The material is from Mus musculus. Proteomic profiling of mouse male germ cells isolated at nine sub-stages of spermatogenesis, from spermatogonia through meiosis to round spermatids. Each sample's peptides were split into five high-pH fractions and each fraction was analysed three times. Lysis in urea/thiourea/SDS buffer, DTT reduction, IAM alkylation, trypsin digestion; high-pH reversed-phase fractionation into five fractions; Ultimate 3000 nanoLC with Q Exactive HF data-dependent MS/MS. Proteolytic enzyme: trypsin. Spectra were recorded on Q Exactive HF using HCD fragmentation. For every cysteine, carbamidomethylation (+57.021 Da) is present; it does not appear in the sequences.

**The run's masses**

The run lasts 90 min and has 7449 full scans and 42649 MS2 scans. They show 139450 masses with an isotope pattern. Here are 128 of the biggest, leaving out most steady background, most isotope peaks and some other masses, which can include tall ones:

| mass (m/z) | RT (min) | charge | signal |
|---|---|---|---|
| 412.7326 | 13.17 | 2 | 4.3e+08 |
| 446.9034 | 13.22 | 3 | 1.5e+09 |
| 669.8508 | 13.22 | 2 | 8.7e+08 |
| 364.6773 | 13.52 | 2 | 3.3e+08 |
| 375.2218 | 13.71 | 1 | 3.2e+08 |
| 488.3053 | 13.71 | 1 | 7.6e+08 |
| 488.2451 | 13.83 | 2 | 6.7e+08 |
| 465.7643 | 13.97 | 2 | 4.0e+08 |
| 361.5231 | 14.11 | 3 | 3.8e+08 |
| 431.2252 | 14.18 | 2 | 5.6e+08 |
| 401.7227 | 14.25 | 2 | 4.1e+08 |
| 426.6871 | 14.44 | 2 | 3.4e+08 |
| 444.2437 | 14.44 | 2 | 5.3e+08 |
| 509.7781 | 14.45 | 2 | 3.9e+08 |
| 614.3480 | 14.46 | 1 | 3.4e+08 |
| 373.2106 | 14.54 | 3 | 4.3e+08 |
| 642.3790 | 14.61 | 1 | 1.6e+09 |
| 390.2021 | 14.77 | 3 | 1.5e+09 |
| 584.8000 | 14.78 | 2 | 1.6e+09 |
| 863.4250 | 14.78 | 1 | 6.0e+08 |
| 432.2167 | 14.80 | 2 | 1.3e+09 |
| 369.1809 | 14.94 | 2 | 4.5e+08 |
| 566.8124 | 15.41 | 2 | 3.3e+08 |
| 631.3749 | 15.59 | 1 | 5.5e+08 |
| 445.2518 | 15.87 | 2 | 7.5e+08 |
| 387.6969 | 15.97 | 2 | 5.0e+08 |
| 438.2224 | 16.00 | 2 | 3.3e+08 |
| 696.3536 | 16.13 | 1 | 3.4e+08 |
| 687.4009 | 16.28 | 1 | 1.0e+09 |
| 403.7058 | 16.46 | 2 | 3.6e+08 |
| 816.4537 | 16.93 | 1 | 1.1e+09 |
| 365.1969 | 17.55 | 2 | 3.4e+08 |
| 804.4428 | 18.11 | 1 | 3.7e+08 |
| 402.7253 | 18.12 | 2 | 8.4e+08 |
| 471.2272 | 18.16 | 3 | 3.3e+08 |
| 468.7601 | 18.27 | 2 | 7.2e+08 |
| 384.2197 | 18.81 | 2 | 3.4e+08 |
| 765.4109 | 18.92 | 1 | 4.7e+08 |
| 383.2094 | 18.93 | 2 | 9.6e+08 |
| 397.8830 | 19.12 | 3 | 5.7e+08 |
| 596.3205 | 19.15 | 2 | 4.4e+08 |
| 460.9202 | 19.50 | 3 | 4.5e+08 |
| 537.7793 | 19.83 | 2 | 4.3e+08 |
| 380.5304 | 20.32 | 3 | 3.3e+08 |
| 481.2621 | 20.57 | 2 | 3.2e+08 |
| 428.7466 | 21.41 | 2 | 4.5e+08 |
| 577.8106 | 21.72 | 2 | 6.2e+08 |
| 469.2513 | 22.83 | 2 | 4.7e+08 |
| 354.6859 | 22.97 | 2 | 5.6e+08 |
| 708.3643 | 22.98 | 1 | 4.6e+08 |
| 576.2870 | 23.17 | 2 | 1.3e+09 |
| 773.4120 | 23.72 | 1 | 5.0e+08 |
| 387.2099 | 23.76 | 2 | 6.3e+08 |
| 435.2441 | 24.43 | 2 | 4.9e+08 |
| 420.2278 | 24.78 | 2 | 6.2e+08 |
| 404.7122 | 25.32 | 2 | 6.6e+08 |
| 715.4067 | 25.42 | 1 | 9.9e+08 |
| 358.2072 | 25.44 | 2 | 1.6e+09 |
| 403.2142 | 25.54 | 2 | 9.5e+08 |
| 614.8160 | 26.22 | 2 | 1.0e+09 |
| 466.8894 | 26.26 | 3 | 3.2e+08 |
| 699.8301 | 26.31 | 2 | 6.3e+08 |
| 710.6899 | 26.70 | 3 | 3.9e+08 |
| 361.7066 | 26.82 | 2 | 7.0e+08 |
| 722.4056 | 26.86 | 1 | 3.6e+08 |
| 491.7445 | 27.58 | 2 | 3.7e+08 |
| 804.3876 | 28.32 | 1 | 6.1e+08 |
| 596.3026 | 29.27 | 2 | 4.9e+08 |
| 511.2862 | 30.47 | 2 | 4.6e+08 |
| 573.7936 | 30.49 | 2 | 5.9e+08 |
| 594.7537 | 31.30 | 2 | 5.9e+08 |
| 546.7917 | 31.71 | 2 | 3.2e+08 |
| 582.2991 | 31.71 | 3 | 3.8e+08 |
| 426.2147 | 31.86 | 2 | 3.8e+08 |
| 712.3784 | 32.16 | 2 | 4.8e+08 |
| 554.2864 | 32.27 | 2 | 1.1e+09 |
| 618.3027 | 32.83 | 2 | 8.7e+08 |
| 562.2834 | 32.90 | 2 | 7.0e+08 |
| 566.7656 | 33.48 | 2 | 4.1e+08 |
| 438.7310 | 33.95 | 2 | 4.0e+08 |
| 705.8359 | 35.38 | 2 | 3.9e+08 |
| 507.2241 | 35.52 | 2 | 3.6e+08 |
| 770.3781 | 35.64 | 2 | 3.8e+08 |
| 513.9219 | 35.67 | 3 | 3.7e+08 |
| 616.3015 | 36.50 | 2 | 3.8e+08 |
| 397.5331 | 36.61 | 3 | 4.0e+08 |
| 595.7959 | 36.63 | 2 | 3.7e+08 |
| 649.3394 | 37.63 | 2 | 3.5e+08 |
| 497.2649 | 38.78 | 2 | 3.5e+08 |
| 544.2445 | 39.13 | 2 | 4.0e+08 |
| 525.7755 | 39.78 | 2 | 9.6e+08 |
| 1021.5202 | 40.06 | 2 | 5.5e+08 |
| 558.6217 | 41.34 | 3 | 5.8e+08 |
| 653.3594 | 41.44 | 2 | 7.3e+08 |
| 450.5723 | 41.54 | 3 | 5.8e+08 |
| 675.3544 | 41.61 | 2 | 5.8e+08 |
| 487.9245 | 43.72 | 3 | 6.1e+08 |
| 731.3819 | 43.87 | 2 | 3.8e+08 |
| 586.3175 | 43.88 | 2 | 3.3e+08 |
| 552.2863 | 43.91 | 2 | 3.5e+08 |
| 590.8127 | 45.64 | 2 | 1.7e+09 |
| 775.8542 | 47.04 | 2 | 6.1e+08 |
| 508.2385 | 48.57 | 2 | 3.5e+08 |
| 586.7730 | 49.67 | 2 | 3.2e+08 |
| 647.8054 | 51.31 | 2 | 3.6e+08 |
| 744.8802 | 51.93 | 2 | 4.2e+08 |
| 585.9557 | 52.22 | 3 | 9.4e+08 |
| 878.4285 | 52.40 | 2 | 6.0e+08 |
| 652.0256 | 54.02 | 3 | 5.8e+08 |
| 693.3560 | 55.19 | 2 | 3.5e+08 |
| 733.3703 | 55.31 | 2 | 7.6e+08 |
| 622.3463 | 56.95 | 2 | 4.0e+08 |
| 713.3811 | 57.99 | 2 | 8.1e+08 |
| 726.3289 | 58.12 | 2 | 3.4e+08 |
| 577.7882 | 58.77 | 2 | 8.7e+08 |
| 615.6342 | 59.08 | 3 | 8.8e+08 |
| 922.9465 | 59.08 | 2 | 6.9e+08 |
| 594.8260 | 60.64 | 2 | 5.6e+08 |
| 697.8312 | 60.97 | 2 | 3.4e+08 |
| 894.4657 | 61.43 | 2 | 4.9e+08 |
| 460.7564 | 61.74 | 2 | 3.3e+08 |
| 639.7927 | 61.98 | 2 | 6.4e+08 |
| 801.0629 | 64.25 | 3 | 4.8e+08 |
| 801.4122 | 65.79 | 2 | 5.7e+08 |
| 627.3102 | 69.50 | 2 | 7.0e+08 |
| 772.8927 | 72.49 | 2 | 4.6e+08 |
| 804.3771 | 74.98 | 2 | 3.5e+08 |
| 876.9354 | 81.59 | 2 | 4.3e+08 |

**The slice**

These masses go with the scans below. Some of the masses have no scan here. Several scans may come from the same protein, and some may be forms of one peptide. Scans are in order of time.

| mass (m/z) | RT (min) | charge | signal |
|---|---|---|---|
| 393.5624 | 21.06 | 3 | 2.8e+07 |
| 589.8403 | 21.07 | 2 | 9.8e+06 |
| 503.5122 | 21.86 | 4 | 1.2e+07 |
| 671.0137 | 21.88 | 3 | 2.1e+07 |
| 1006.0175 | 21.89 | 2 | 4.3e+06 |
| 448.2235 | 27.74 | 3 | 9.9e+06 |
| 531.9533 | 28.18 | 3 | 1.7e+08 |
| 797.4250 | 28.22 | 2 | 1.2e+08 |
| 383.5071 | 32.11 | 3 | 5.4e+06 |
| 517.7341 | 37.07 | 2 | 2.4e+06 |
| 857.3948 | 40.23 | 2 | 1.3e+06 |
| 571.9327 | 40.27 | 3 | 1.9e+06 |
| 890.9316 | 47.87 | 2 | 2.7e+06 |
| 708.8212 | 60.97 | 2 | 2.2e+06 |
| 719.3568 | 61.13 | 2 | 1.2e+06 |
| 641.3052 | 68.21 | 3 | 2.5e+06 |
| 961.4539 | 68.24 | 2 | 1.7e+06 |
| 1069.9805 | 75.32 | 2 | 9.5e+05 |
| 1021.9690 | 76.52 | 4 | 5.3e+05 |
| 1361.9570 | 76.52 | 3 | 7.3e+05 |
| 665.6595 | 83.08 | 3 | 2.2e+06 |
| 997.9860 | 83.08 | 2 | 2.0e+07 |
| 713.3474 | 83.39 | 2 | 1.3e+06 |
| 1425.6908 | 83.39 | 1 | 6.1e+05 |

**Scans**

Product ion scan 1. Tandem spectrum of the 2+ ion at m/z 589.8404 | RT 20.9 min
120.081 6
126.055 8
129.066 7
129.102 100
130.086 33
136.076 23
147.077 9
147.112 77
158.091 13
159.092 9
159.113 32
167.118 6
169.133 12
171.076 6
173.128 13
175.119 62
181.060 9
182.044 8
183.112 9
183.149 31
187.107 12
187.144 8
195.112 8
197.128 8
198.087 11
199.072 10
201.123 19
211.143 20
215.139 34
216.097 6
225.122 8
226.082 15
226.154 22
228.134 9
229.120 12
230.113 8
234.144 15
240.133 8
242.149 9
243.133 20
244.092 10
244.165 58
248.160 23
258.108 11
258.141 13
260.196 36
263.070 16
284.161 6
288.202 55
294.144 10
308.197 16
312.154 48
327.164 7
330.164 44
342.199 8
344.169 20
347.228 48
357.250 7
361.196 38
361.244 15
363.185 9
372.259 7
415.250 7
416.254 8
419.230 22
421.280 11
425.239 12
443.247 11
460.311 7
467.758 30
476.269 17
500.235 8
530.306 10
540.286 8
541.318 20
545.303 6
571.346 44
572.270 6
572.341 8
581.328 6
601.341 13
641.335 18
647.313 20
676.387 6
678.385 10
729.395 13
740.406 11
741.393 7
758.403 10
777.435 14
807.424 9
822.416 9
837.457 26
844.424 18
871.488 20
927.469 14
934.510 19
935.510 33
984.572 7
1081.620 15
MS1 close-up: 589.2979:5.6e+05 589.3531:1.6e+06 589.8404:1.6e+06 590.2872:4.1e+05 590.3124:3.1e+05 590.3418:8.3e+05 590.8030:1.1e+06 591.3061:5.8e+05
Fragment assignments:
147.11: y1
244.17: y2
372.26: y3
758.40: y6
871.49: y7
984.57: y8
1081.62: y9
541.32: y9(2+)
195.11: b2
308.20: b3
421.28: b4
678.39: b6
807.42: b7
935.51: b8
129.10: y1-18
130.09: y1-17
226.15: y2-18
167.12: a2
581.33: parent-17(2+)
500.24: int(IQEE)
Interpretation: PPIIQEEKPK
How sure: 99%

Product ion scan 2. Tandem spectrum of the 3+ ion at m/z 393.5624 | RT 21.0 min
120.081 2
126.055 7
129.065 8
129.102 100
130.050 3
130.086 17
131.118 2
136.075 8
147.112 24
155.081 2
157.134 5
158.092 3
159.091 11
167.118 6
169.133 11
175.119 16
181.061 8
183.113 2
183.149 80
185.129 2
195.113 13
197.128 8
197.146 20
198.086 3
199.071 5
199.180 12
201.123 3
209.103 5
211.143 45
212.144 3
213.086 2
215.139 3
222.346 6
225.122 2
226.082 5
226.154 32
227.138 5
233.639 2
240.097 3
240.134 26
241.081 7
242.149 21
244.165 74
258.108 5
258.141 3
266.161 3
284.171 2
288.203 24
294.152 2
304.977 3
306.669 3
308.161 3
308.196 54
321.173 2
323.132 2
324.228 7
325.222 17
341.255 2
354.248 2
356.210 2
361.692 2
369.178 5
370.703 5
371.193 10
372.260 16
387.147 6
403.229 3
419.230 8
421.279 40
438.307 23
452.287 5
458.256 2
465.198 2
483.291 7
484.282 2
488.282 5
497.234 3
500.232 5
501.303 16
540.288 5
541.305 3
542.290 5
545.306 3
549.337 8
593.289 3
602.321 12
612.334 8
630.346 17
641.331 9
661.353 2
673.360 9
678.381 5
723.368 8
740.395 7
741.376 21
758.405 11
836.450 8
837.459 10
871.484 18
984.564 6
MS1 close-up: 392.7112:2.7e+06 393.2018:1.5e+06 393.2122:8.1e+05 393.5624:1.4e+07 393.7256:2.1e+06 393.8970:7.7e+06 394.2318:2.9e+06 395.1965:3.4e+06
Same neutral mass as scan 1, at another charge and at about the same time. Shared peaks include that scan's b4, b6, y1, y2, y3, y6, y7 and y8.
Fragment assignments:
147.11: y1
244.17: y2
372.26: y3
501.30: y4
630.35: y5
758.41: y6
871.48: y7
984.56: y8
195.11: b2
308.20: b3
421.28: b4
549.34: b5
678.38: b6
129.10: y1-18
130.09: y1-17
226.15: y2-18
227.14: y2-17
354.25: y3-18
483.29: y4-18
484.28: y4-17
242.15: y4-18(2+)
612.33: y5-18
306.67: y5-18(2+)
740.40: y6-18
741.38: y6-17
370.70: y6-18(2+)
371.19: y6-17(2+)
661.35: b6-17
167.12: a2
324.23: int(PII)
387.15: int(QEE)
452.29: int(PIIQ)
500.23: int(IQEE)
Interpretation: PPIIQEEKPK
How sure: 99%

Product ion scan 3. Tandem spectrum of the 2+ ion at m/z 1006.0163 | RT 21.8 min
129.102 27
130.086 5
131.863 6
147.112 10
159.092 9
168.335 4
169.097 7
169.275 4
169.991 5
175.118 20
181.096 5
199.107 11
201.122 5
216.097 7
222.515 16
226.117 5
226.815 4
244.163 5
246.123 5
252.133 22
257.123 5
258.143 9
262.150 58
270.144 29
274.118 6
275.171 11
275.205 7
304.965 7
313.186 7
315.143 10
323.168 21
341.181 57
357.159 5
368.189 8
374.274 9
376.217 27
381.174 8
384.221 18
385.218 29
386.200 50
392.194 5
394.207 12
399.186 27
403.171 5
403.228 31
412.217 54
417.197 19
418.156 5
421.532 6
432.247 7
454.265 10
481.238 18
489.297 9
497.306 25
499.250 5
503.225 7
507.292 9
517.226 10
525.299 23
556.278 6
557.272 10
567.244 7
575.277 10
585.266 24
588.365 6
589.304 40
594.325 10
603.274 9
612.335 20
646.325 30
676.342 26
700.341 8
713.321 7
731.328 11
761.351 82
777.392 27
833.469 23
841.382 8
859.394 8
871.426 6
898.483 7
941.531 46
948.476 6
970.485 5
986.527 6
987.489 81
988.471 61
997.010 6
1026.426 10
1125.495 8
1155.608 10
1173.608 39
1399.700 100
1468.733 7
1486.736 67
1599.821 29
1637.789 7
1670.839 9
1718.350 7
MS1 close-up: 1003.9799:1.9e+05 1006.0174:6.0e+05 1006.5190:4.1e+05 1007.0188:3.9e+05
Fragment assignments:
147.11: y1
275.21: y2
374.27: y3
489.30: y4
833.47: y7
1173.61: y10
1399.70: y12
1486.74: y13
1599.82: y14
1670.84: y15
970.49: y18(2+)
169.10: b2
270.14: b3
341.18: b4
412.22: b5
525.30: b6
612.34: b7
129.10: y1-18
130.09: y1-17
1155.61: y10-18
1468.73: y13-18
252.13: b3-18
323.17: b4-18
394.21: b5-18
507.29: b6-18
594.33: b7-18
313.19: a4
384.22: a5
497.31: a6
997.01: parent-18(2+)
454.27: int(PTAAL)
Interpretation: APTAALSPEPQDSKEDVKK
How sure: 99%

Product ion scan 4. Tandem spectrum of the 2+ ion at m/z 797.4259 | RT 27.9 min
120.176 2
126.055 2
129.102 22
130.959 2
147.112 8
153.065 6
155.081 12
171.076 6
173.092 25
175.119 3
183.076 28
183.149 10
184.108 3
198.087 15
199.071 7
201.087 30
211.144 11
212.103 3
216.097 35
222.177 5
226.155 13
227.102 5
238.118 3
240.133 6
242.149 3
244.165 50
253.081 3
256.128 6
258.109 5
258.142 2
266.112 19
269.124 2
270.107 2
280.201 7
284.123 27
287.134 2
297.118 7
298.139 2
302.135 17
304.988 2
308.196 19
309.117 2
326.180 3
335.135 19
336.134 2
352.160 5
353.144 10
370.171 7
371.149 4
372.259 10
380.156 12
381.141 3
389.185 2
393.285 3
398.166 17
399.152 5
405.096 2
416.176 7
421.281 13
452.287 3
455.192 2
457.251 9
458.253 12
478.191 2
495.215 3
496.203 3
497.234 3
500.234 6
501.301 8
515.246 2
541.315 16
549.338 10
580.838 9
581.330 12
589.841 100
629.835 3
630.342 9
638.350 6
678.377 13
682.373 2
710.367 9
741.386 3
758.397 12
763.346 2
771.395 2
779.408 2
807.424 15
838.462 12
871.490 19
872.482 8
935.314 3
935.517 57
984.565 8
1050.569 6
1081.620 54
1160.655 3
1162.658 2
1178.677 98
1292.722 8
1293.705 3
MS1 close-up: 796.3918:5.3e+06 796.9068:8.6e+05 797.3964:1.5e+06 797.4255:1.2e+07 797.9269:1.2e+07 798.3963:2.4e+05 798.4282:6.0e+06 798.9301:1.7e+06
Against scan 1, this peptide measures about 415.17 Da heavier. Shared peaks include that scan's y1, y2, y3, y6, y7, y8, y9 and y9(2+).
Fragment assignments:
147.11: y1
244.17: y2
372.26: y3
501.30: y4
630.34: y5
758.40: y6
871.49: y7
984.57: y8
1081.62: y9
541.32: y9(2+)
1178.68: y10
589.84: y10(2+)
1292.72: y11
201.09: b2
302.14: b3
416.18: b4
129.10: y1-18
226.16: y2-18
1160.66: y10-18
580.84: y10-18(2+)
581.33: y10-17(2+)
638.35: y11-17(2+)
183.08: b2-18
284.12: b3-18
398.17: b4-18
399.15: b4-17
495.22: b5-18
496.20: b5-17
173.09: a2
183.15: int(PI-28)
184.11: int(NP-28)
198.09: int(TN-18)
211.14: int(PI)
212.10: int(NP)
216.10: int(TN)
240.13: int(EK-18)
242.15: int(IQ)
258.11: int(QE)
258.14: int(EK)
269.12: int(ATN-18)
287.13: int(ATN)
308.20: int(PPI)
421.28: int(PPII)
452.29: int(PIIQ)
500.23: int(IQEE)
515.25: int(QEEK)
549.34: int(PPIIQ)
678.38: int(PPIIQE)
710.37: int(PIIQEE)
Interpretation: EATNPPIIQEEKPK
How sure: 99%

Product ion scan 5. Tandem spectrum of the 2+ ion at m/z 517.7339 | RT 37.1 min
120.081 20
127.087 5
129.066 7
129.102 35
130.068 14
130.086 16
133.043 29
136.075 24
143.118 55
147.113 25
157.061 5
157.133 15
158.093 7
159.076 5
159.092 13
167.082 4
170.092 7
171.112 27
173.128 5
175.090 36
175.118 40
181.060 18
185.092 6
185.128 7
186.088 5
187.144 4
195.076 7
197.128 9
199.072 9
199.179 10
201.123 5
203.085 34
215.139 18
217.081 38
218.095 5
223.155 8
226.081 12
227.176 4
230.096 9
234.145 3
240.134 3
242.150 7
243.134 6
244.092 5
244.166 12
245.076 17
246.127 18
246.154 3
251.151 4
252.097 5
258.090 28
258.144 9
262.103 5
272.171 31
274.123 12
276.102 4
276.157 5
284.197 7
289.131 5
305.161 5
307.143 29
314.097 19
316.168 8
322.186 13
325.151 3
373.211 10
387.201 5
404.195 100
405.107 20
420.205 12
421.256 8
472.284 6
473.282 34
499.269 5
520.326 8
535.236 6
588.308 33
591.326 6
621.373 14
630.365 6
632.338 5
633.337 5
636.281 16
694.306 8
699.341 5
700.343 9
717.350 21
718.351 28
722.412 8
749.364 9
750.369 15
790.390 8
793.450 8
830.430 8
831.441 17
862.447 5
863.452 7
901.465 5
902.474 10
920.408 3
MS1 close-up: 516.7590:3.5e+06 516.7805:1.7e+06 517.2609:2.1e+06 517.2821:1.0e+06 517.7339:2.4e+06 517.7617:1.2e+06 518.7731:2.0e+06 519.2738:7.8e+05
Fragment assignments:
147.11: y1
307.14: y2
404.20: y3
630.37: y5
790.39: y6
245.08: b2
405.11: b3
129.10: y1-18
130.09: y1-17
289.13: y2-18
499.27: y4-18
217.08: a2
133.04: imm(C(cam))
Interpretation: DECLLPCK
How sure: 98%
Looks chimeric with: GILLTDGSEK [z=2] - b2 171.11, y2 276.16, b3 284.20, y4 420.21, y5 535.24, y6 636.28, y7 749.36, y8 862.45

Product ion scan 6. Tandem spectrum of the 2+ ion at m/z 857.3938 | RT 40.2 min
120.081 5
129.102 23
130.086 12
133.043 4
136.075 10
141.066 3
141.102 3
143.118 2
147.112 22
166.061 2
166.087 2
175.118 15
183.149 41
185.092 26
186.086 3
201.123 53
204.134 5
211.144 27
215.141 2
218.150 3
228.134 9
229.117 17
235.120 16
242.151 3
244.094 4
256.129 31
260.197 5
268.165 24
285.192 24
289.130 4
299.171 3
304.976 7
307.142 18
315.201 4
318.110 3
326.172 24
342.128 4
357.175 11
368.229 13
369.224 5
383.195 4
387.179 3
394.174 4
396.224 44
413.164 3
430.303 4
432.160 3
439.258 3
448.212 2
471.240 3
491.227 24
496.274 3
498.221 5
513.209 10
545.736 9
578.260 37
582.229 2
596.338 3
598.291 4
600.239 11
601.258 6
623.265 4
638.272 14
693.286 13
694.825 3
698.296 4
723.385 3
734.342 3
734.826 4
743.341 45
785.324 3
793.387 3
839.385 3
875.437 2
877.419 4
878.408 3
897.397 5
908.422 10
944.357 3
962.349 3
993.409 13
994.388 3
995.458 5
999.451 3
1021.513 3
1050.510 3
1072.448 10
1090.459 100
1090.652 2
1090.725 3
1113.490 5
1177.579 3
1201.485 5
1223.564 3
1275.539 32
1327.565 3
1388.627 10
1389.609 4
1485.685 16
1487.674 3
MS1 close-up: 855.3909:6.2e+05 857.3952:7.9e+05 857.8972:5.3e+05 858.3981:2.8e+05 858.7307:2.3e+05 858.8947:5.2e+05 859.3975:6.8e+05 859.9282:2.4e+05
Fragment assignments:
147.11: y1
307.14: y2
394.17: y3
491.23: y4
578.26: y5
693.29: y6
993.41: y8
1090.46: y9
545.74: y9(2+)
1275.54: y11
638.27: y11(2+)
1388.63: y12
694.83: y12(2+)
1485.69: y13
743.34: y13(2+)
229.12: b2
326.17: b3
439.26: b4
496.27: b5
1021.51: b9
1223.56: b11
129.10: y1-18
130.09: y1-17
289.13: y2-18
1072.45: y9-18
1201.49: y10-17
601.26: y10-17(2+)
734.34: y13-18(2+)
734.83: y13-17(2+)
201.12: a2
183.15: int(LP-28)
185.09: int(SP)
186.09: int(GQ)
211.14: int(LP)
235.12: int(PH)
268.17: int(PLG)
299.17: int(LGQ)
396.22: int(PLGQ)
513.21: int(PHYD)
600.24: int(PHYDS)
133.04: imm(C(cam))
136.08: imm(Y)
Interpretation: DLPLGQPHYDSPSCK
How sure: 99%

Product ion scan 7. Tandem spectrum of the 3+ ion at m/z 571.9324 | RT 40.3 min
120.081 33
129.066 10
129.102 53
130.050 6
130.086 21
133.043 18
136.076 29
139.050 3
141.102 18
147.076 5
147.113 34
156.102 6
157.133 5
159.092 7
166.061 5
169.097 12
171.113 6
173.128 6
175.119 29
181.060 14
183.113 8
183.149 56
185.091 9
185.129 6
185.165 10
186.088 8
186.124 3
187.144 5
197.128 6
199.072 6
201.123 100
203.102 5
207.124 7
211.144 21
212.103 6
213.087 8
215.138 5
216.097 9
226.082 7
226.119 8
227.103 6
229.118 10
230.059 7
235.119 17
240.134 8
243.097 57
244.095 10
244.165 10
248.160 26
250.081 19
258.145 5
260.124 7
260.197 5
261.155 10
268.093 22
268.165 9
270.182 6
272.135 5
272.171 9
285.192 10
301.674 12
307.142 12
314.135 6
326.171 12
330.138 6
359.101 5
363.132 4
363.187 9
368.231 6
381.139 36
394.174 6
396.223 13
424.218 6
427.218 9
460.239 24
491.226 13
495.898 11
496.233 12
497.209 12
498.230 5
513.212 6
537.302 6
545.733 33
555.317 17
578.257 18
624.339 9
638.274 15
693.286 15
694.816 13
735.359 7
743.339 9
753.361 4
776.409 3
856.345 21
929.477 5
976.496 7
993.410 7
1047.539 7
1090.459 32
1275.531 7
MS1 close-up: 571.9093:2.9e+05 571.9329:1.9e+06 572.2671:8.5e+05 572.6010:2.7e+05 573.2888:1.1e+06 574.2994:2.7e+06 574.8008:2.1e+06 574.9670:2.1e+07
The same neutral mass as scan 6, at another charge and at about the same time. The peaks in common include that scan's y6, y8, y9, y9(2+), y11, y11(2+), y12(2+) and y13(2+).
Fragment assignments:
147.11: y1
307.14: y2
394.17: y3
491.23: y4
578.26: y5
693.29: y6
856.35: y7
993.41: y8
497.21: y8(2+)
1090.46: y9
545.73: y9(2+)
1275.53: y11
638.27: y11(2+)
694.82: y12(2+)
743.34: y13(2+)
495.90: y13(3+)
229.12: b2
326.17: b3
624.34: b6
129.10: y1-18
130.09: y1-17
201.12: a2
268.17: int(PLG)
396.22: int(PLGQ)
513.21: int(PHYD)
133.04: imm(C(cam))
136.08: imm(Y)
496.23: y13(3+)+i
Interpretation: DLPLGQPHYDSPSCK
How sure: 99%

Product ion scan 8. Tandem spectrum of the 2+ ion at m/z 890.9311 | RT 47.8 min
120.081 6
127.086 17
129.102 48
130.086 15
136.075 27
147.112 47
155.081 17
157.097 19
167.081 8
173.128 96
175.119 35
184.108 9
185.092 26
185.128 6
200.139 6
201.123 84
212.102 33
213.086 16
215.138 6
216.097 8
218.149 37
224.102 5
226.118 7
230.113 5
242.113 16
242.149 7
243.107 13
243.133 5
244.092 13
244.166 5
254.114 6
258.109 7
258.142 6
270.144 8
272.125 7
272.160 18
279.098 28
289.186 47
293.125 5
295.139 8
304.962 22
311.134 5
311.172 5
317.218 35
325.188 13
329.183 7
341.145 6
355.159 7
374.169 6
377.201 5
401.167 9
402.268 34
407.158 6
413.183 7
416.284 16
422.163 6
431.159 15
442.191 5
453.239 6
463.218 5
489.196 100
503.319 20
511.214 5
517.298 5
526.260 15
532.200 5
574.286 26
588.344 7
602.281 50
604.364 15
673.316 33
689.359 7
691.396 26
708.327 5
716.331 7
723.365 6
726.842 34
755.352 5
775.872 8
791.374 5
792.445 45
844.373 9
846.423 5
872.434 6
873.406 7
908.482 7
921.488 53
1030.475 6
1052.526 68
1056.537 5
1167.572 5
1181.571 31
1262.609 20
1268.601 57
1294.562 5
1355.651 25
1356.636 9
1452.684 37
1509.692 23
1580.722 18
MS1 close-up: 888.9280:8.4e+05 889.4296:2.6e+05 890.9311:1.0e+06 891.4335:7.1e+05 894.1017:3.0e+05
Fragment assignments:
147.11: y1
317.22: y3
416.28: y4
503.32: y5
604.36: y6
691.40: y7
792.45: y8
921.49: y9
1052.53: y10
1181.57: y11
1268.60: y12
1452.68: y14
726.84: y14(2+)
1509.69: y15
755.35: y15(2+)
201.12: b2
272.16: b3
329.18: b4
129.10: y1-18
130.09: y1-17
311.17: b4-18
173.13: a2
244.17: a3
127.09: int(GP-28)
155.08: int(GP)
157.10: int(VG)
167.08: int(PS-18)
185.09: int(PS)
185.13: int(LA)
224.10: int(GPS-18)
226.12: int(AGP)
242.11: int(GPS)
242.15: int(LAG)
254.11: int(PSS-18)
272.13: int(PSS)
401.17: int(PSSE)
Interpretation: SLAGPSSEMETSTSVGLK
How sure: 99%

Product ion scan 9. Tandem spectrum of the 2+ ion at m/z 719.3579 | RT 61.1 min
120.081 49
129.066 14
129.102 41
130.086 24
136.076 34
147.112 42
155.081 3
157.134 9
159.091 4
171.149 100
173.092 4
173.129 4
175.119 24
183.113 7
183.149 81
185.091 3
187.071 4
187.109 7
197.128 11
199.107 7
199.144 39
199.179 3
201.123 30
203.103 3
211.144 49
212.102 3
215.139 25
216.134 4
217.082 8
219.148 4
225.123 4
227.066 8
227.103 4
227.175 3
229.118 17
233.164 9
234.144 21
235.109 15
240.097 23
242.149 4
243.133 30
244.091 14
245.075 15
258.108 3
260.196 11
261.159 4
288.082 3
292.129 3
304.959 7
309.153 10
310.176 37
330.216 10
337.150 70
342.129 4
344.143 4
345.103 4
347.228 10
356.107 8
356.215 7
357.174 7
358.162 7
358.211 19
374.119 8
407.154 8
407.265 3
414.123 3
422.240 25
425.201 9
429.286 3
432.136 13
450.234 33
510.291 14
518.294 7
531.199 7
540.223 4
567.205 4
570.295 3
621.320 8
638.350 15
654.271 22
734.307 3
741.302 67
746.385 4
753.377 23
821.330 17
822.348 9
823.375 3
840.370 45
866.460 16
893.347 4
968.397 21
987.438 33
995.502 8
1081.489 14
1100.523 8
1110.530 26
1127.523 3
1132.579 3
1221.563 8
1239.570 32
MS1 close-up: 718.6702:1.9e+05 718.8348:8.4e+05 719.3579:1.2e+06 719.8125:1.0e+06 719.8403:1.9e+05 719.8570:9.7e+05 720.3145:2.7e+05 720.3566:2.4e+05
Fragment assignments:
147.11: y1
234.14: y2
347.23: y3
510.29: y4
638.35: y5
753.38: y6
866.46: y7
995.50: y8
1110.53: y9
1239.57: y10
199.14: b2
129.10: y1-18
130.09: y1-17
216.13: y2-18
621.32: y5-17
1221.56: y10-18
310.18: b3-18
425.20: b4-18
171.15: a2
344.14: int(VED)
356.11: int(EDE-18)
357.17: int(IDQ)
358.16: int(DEI)
374.12: int(EDE)
407.15: int(DQY)
136.08: imm(Y)
Interpretation: VVEDEIDQYLSK
How sure: 99%

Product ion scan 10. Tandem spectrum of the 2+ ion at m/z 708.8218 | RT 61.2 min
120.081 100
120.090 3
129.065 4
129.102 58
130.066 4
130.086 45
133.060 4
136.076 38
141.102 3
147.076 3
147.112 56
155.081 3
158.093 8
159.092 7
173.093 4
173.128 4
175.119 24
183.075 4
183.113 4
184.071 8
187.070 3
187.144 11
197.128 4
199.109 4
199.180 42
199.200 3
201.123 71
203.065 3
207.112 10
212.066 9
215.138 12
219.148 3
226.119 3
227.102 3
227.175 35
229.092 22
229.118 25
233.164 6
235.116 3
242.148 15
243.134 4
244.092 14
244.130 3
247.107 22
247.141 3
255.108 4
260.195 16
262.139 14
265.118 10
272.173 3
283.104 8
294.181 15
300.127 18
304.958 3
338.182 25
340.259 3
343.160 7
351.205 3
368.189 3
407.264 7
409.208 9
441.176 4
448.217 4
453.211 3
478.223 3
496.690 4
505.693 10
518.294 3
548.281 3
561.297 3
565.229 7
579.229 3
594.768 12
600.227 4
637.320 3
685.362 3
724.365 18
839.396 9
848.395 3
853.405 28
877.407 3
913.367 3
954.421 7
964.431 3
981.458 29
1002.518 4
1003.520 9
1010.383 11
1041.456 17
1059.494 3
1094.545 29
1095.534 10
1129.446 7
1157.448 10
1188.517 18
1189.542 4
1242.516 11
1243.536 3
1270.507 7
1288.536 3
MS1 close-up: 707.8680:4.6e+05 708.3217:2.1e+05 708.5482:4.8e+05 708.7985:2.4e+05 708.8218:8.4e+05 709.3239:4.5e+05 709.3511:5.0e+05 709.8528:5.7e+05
Fragment assignments:
147.11: y1
260.20: y2
407.26: y3
409.21: y7(2+)
954.42: y8
1041.46: y9
1188.52: y10
594.77: y10(2+)
229.12: b2
600.23: b5
441.18: b8(2+)
1010.38: b9
505.69: b9(2+)
1157.45: b10
579.23: b10(2+)
129.10: y1-18
130.09: y1-17
518.29: y4-18
496.69: b9-18(2+)
201.12: a2
1129.45: a10
120.08: imm(F)
Interpretation: DLFSDGHSEFLK with a sodium ion in place of a proton (+21.982 Da); the site is not settled
How sure: 90%

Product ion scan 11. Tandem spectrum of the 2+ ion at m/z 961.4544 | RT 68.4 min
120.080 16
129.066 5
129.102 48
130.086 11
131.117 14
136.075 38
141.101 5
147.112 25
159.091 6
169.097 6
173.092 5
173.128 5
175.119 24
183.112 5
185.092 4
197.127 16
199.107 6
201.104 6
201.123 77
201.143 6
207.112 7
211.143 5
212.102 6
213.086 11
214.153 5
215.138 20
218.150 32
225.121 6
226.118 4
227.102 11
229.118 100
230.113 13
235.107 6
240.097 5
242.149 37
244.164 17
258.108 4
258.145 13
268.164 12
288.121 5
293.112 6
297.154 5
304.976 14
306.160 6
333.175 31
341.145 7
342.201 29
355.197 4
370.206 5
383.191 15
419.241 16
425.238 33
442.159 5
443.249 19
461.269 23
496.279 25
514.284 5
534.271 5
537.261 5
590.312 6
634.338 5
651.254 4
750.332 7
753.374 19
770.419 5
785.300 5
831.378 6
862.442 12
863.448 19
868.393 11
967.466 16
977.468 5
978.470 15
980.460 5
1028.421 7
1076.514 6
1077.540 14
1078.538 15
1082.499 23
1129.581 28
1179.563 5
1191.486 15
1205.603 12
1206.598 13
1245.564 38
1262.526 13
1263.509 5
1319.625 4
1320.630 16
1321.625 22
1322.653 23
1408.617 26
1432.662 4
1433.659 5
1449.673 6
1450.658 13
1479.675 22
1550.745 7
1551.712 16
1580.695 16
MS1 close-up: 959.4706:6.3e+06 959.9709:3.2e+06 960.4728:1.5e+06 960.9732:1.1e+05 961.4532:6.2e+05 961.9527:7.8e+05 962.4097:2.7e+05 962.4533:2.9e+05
Fragment assignments:
147.11: y1
218.15: y2
333.18: y3
461.27: y4
590.31: y5
753.37: y6
868.39: y7
967.47: y8
1082.50: y9
1245.56: y10
1408.62: y11
1479.68: y12
1580.70: y13
229.12: b2
342.20: b3
443.25: b4
514.28: b5
129.10: y1-18
130.09: y1-17
425.24: b4-18
496.28: b5-18
201.12: a2
173.09: int(TA)
197.13: int(LT-18)
207.11: int(AY-28)
215.14: int(LT)
235.11: int(AY)
258.15: int(EK)
293.11: int(YE)
442.16: int(YYD)
136.08: imm(Y)
Interpretation: DLLTAYYDVDYEKN[+0.9840]AK
How sure: 99%

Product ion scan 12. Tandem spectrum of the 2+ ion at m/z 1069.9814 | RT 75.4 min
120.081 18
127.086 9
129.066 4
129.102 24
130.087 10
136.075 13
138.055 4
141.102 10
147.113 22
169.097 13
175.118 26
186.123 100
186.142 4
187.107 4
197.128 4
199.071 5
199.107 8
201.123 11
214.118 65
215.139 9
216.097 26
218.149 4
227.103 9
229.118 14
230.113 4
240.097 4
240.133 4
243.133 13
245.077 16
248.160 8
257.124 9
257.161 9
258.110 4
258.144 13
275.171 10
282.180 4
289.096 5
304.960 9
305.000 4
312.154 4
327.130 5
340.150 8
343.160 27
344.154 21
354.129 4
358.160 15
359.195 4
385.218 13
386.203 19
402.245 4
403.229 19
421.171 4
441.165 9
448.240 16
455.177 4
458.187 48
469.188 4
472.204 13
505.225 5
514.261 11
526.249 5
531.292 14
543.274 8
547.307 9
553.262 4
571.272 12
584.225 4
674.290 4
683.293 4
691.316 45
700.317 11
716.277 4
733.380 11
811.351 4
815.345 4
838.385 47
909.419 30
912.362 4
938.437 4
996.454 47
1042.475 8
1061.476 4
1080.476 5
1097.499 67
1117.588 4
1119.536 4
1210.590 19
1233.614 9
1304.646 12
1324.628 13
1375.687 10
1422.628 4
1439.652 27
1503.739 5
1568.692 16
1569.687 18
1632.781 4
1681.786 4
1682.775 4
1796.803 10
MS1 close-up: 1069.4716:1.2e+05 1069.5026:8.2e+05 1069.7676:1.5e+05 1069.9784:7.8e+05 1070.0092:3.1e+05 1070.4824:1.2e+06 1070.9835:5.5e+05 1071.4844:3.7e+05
Fragment assignments:
147.11: y1
275.17: y2
403.23: y3
531.29: y4
691.32: y5
838.39: y6
909.42: y7
996.45: y8
1097.50: y9
1210.59: y10
1324.63: y11
1439.65: y12
1568.69: y13
1681.79: y14
1796.80: y15
214.12: b2
343.16: b3
458.19: b4
571.27: b5
700.32: b6
815.35: b7
1042.48: b9
129.10: y1-18
130.09: y1-17
257.16: y2-18
258.14: y2-17
385.22: y3-18
386.20: y3-17
514.26: y4-17
674.29: y5-17
1080.48: y9-17
1422.63: y12-17
441.17: b4-17
553.26: b5-18
683.29: b6-17
912.36: b8-17
186.12: a2
543.27: a5
1061.48: parent-17(2+)
197.13: int(LT-18)
201.12: int(VE-28)
215.14: int(LT)
229.12: int(VE)
243.13: int(LE)
245.08: int(ED)
257.12: int(QQ)
289.10: int(CQ)
340.15: int(EDL-18)
358.16: int(EDL)
472.20: int(LEDN)
120.08: imm(F)
1569.69: y13+i
1682.78: y14+i
Interpretation: NVEDLEDNLTSAFCQQQK
How sure: 99%

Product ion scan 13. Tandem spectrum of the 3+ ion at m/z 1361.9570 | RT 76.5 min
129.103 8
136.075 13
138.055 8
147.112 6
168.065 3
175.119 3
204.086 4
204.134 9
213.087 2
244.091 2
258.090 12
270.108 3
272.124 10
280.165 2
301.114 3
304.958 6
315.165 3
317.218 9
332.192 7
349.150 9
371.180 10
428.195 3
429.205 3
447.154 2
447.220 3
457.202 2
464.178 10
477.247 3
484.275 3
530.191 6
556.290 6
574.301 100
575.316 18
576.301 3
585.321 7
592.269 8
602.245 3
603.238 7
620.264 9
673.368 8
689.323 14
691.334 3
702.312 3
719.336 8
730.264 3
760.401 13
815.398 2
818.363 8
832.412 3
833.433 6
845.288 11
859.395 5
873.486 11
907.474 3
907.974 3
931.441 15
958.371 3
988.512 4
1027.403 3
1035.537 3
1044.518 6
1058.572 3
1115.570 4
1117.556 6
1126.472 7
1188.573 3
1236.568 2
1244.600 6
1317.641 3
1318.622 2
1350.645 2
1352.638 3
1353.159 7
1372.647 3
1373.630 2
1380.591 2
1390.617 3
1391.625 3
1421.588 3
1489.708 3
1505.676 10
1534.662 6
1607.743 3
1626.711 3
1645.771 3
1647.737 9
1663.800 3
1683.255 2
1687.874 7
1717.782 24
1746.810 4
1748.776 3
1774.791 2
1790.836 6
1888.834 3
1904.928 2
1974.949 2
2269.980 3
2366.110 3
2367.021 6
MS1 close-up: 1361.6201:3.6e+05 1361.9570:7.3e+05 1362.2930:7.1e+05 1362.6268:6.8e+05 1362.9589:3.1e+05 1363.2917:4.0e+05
Fragment assignments:
147.11: y1
204.13: y2
317.22: y3
477.25: y4
574.30: y5
673.37: y6
760.40: y7
873.49: y8
988.51: y9
1117.56: y10
1188.57: y11
1317.64: y12
1505.68: y14
1717.78: y16
859.40: y16(2+)
349.15: b3
464.18: b4
620.26: b6
719.34: b7
832.41: b8
2366.11: b22
129.10: y1-18
447.15: b4-17
603.24: b6-17
702.31: b7-17
815.40: b8-17
592.27: a6
213.09: int(PD)
244.09: int(QD)
258.09: int(PC)
270.11: int(PDG)
272.12: int(DGV)
301.11: int(GQD)
428.20: int(PCLG)
530.19: int(PDGME)
136.08: imm(Y)
Interpretation: YGQDGVVILQSSQDRDTMDTGVPDGMEAEDLSVPCLGK selected as M+1
How sure: 85%
Not ruled out: YGQDGVVILQSSQ[+0.9840]DRDTMDTGVPDGMEAEDLSVPCLGK 5%; YGQDGVVILQ[+0.9840]SSQDRDTMDTGVPDGMEAEDLSVPCLGK 5%

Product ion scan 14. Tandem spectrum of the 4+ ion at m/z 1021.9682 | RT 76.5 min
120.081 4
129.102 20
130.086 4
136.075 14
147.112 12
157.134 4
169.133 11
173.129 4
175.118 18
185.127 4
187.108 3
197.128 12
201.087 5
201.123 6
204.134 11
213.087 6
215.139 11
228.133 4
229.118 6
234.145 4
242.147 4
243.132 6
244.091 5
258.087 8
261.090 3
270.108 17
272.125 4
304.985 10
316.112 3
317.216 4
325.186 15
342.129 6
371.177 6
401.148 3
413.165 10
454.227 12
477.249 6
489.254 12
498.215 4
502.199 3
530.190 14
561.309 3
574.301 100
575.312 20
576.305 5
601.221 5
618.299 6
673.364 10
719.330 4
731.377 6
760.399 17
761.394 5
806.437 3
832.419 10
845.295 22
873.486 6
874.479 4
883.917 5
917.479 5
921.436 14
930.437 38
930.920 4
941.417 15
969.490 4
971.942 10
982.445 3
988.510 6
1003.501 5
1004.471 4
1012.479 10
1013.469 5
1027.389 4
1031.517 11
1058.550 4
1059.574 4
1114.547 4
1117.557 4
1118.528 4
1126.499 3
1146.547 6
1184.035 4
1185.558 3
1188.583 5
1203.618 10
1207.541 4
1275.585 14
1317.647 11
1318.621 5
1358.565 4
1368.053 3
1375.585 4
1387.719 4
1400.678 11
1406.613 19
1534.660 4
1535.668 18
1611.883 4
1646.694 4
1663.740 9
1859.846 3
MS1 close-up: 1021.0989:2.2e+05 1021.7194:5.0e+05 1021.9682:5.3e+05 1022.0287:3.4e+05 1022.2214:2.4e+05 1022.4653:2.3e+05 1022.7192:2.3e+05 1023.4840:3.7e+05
Fragment assignments:
147.11: y1
204.13: y2
317.22: y3
477.25: y4
574.30: y5
673.36: y6
760.40: y7
873.49: y8
988.51: y9
1117.56: y10
1188.58: y11
1317.65: y12
719.33: b7
832.42: b8
129.10: y1-18
130.09: y1-17
187.11: y2-17
270.11: int(PDG)
272.13: int(DGV)
316.11: int(AED)
401.15: int(PDGM)
530.19: int(PDGME)
136.08: imm(Y)
Interpretation: YGQDGVVILQSSQDRDTMDTGVPDGMEAEDLSVPCLGK selected as M+2
How sure: 85%

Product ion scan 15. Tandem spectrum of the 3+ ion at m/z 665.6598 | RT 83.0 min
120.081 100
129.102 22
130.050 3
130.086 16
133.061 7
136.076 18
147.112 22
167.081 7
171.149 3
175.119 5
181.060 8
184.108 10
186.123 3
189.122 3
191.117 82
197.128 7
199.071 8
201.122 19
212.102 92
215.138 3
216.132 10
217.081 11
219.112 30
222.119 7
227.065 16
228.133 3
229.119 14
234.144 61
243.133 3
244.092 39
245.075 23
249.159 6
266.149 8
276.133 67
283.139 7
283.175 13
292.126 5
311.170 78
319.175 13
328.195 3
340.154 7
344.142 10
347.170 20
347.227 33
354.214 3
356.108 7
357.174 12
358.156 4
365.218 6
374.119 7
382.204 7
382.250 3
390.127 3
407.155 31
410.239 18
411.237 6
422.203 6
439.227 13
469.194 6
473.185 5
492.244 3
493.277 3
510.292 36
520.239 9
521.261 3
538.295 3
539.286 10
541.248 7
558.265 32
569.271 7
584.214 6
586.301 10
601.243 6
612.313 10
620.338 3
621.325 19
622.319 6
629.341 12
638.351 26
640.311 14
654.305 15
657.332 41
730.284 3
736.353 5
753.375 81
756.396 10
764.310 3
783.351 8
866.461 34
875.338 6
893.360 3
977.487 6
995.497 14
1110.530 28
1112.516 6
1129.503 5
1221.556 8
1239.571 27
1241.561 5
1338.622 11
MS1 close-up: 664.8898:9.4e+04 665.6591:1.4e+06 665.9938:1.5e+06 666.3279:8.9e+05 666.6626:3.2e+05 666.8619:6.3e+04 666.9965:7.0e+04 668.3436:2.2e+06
Relative to scan 9, this peptide measures about 557.26 Da heavier. The peaks in common include that scan's y3, y4, y5, y6, y7, y8, y9 and y10. Moved by the same mass: scan 9's b2 to 756.40 (b8 here).
Fragment assignments:
147.11: y1
234.14: y2
347.23: y3
510.29: y4
638.35: y5
753.38: y6
866.46: y7
995.50: y8
1110.53: y9
1239.57: y10
219.11: b2
276.13: b3
347.17: b4
558.27: b6
657.33: b7
756.40: b8
1129.50: b11
129.10: y1-18
130.09: y1-17
216.13: y2-18
620.34: y5-18
621.33: y5-17
736.35: y6-17
977.49: y8-18
1221.56: y10-18
640.31: b7-17
191.12: a2
319.18: a4
629.34: a7
184.11: int(PN-28)
201.12: int(LS)
212.10: int(PN)
215.14: int(EI-28)
217.08: int(ED-28)
227.07: int(ED-18)
229.12: int(VE)
243.13: int(EI)
244.09: int(DQ)
245.08: int(ED)
283.14: int(APN)
292.13: int(QY)
311.17: int(PNV)
344.14: int(VED)
356.11: int(EDE-18)
357.17: int(IDQ)
374.12: int(EDE)
407.16: int(DQY)
410.24: int(PNVV)
473.19: int(VEDE)
492.24: int(QYLS)
520.24: int(IDQY)
654.31: int(PNVVED)
120.08: imm(F)
136.08: imm(Y)
Interpretation: AFGAPNVVEDEIDQYLSK
How sure: 99%

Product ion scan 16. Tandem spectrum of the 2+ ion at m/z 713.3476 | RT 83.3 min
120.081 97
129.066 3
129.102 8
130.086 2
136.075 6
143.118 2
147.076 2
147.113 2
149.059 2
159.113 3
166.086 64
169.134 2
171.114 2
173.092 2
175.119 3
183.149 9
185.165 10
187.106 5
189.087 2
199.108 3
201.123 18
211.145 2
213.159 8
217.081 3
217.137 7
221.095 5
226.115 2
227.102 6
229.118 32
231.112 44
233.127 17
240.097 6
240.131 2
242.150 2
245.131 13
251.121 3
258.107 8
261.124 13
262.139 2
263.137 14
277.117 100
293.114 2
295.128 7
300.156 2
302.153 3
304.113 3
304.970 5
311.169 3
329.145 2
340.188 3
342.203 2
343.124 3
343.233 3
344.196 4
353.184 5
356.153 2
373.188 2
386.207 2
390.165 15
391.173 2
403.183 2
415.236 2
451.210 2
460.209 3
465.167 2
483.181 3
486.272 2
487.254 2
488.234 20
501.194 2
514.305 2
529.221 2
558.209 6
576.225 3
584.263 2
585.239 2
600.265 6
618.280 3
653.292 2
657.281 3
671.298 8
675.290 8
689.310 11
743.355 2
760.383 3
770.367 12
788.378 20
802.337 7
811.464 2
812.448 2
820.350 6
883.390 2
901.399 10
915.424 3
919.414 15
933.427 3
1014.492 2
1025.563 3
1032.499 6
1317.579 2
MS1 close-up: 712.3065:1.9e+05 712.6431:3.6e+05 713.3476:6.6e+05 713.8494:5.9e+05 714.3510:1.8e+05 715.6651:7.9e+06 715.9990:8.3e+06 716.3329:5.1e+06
Fragment assignments:
166.09: y1
295.13: y2
187.11: b2
403.18: b4
460.21: b5
618.28: b7
675.29: b8
788.38: b9
919.41: b10
1032.50: b11
277.12: y2-18
529.22: b6-18
600.27: b7-18
657.28: b8-18
770.37: b9-18
901.40: b10-18
1014.49: b11-18
159.11: a2
760.38: a9
129.07: int(AG)
143.12: int(GL-28)
171.11: int(GL)
185.17: int(LV-28)
189.09: int(DT-28)
201.12: int(VE-28)
213.16: int(LV)
217.08: int(DT)
217.14: int(LM-28)
229.12: int(VE)
242.15: int(AGL)
245.13: int(LM)
302.15: int(GLM)
304.11: int(SDT)
342.20: int(LVE)
344.20: int(MLV)
373.19: int(AGLM)
415.24: int(GLML)
120.08: imm(F)
Interpretation: VSDTGSAGLMLVEF
How sure: 99%

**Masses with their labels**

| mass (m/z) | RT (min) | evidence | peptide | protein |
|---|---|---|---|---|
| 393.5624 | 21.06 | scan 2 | PPIIQEEKPK | Pdia3 |
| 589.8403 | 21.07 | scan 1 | PPIIQEEKPK | Pdia3 |
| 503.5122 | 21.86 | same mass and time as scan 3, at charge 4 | APTAALSPEPQDSKEDVKK | Safb2 (or a close relative) |
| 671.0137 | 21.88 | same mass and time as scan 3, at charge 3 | APTAALSPEPQDSKEDVKK | Safb2 (or a close relative) |
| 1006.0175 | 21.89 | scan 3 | APTAALSPEPQDSKEDVKK | Safb2 (or a close relative) |
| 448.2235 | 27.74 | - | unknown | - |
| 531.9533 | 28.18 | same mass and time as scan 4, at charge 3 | EATNPPIIQEEKPK | Pdia3 |
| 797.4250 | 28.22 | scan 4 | EATNPPIIQEEKPK | Pdia3 |
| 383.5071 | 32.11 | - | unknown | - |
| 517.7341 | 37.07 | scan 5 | DECLLPCK | Nploc4 |
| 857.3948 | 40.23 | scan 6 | DLPLGQPHYDSPSCK | Ahdc1 |
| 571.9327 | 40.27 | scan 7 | DLPLGQPHYDSPSCK | Ahdc1 |
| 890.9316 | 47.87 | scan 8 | SLAGPSSEMETSTSVGLK | Nploc4 |
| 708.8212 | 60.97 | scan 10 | DLFSDGHSEFLK, carrying a sodium ion in place of a proton (+21.982 Da) at an undetermined site | Pdia3 |
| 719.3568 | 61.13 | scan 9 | VVEDEIDQYLSK | Nploc4 |
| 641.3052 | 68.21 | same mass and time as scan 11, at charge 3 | DLLTAYYDVDYEKN[+0.9840]AK | Pdia3 |
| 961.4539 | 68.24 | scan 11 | DLLTAYYDVDYEKN[+0.9840]AK | Pdia3 |
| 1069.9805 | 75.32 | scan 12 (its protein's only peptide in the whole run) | NVEDLEDNLTSAFCQQQK | Gm773 (rests on one peptide) |
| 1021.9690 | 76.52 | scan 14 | YGQDGVVILQSSQDRDTMDTGVPDGMEAEDLSVPCLGK selected as M+2 | Safb2 |
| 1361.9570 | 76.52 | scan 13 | YGQDGVVILQSSQDRDTMDTGVPDGMEAEDLSVPCLGK selected as M+1 | Safb2 |
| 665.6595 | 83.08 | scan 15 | AFGAPNVVEDEIDQYLSK | Nploc4 |
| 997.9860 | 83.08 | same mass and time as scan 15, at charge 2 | AFGAPNVVEDEIDQYLSK | Nploc4 |
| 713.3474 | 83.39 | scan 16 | VSDTGSAGLMLVEF | Pdia3 |
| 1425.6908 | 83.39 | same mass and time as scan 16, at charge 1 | VSDTGSAGLMLVEF | Pdia3 |

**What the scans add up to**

- Scans 1, 2, 4, 10, 11 and 16: 5 peptides of Protein disulfide-isomerase A3 (Pdia3, P27773). These scans cover residues 39-52, 162-173, 259-274 and 483-496 of its 505 residues.
- Scans 3, 13 and 14: 2 peptides of Scaffold attachment factor B2 (Safb2, Q80YR5). These scans cover residues 106-143 and 381-399 of its 991 residues. 1 of the peptides could also come from a close relative.
- Scans 5, 8, 9 and 15: 4 peptides of Nuclear protein localization protein 4 homolog (Nploc4, P60670). These scans cover residues 81-116 and 397-404 of its 608 residues.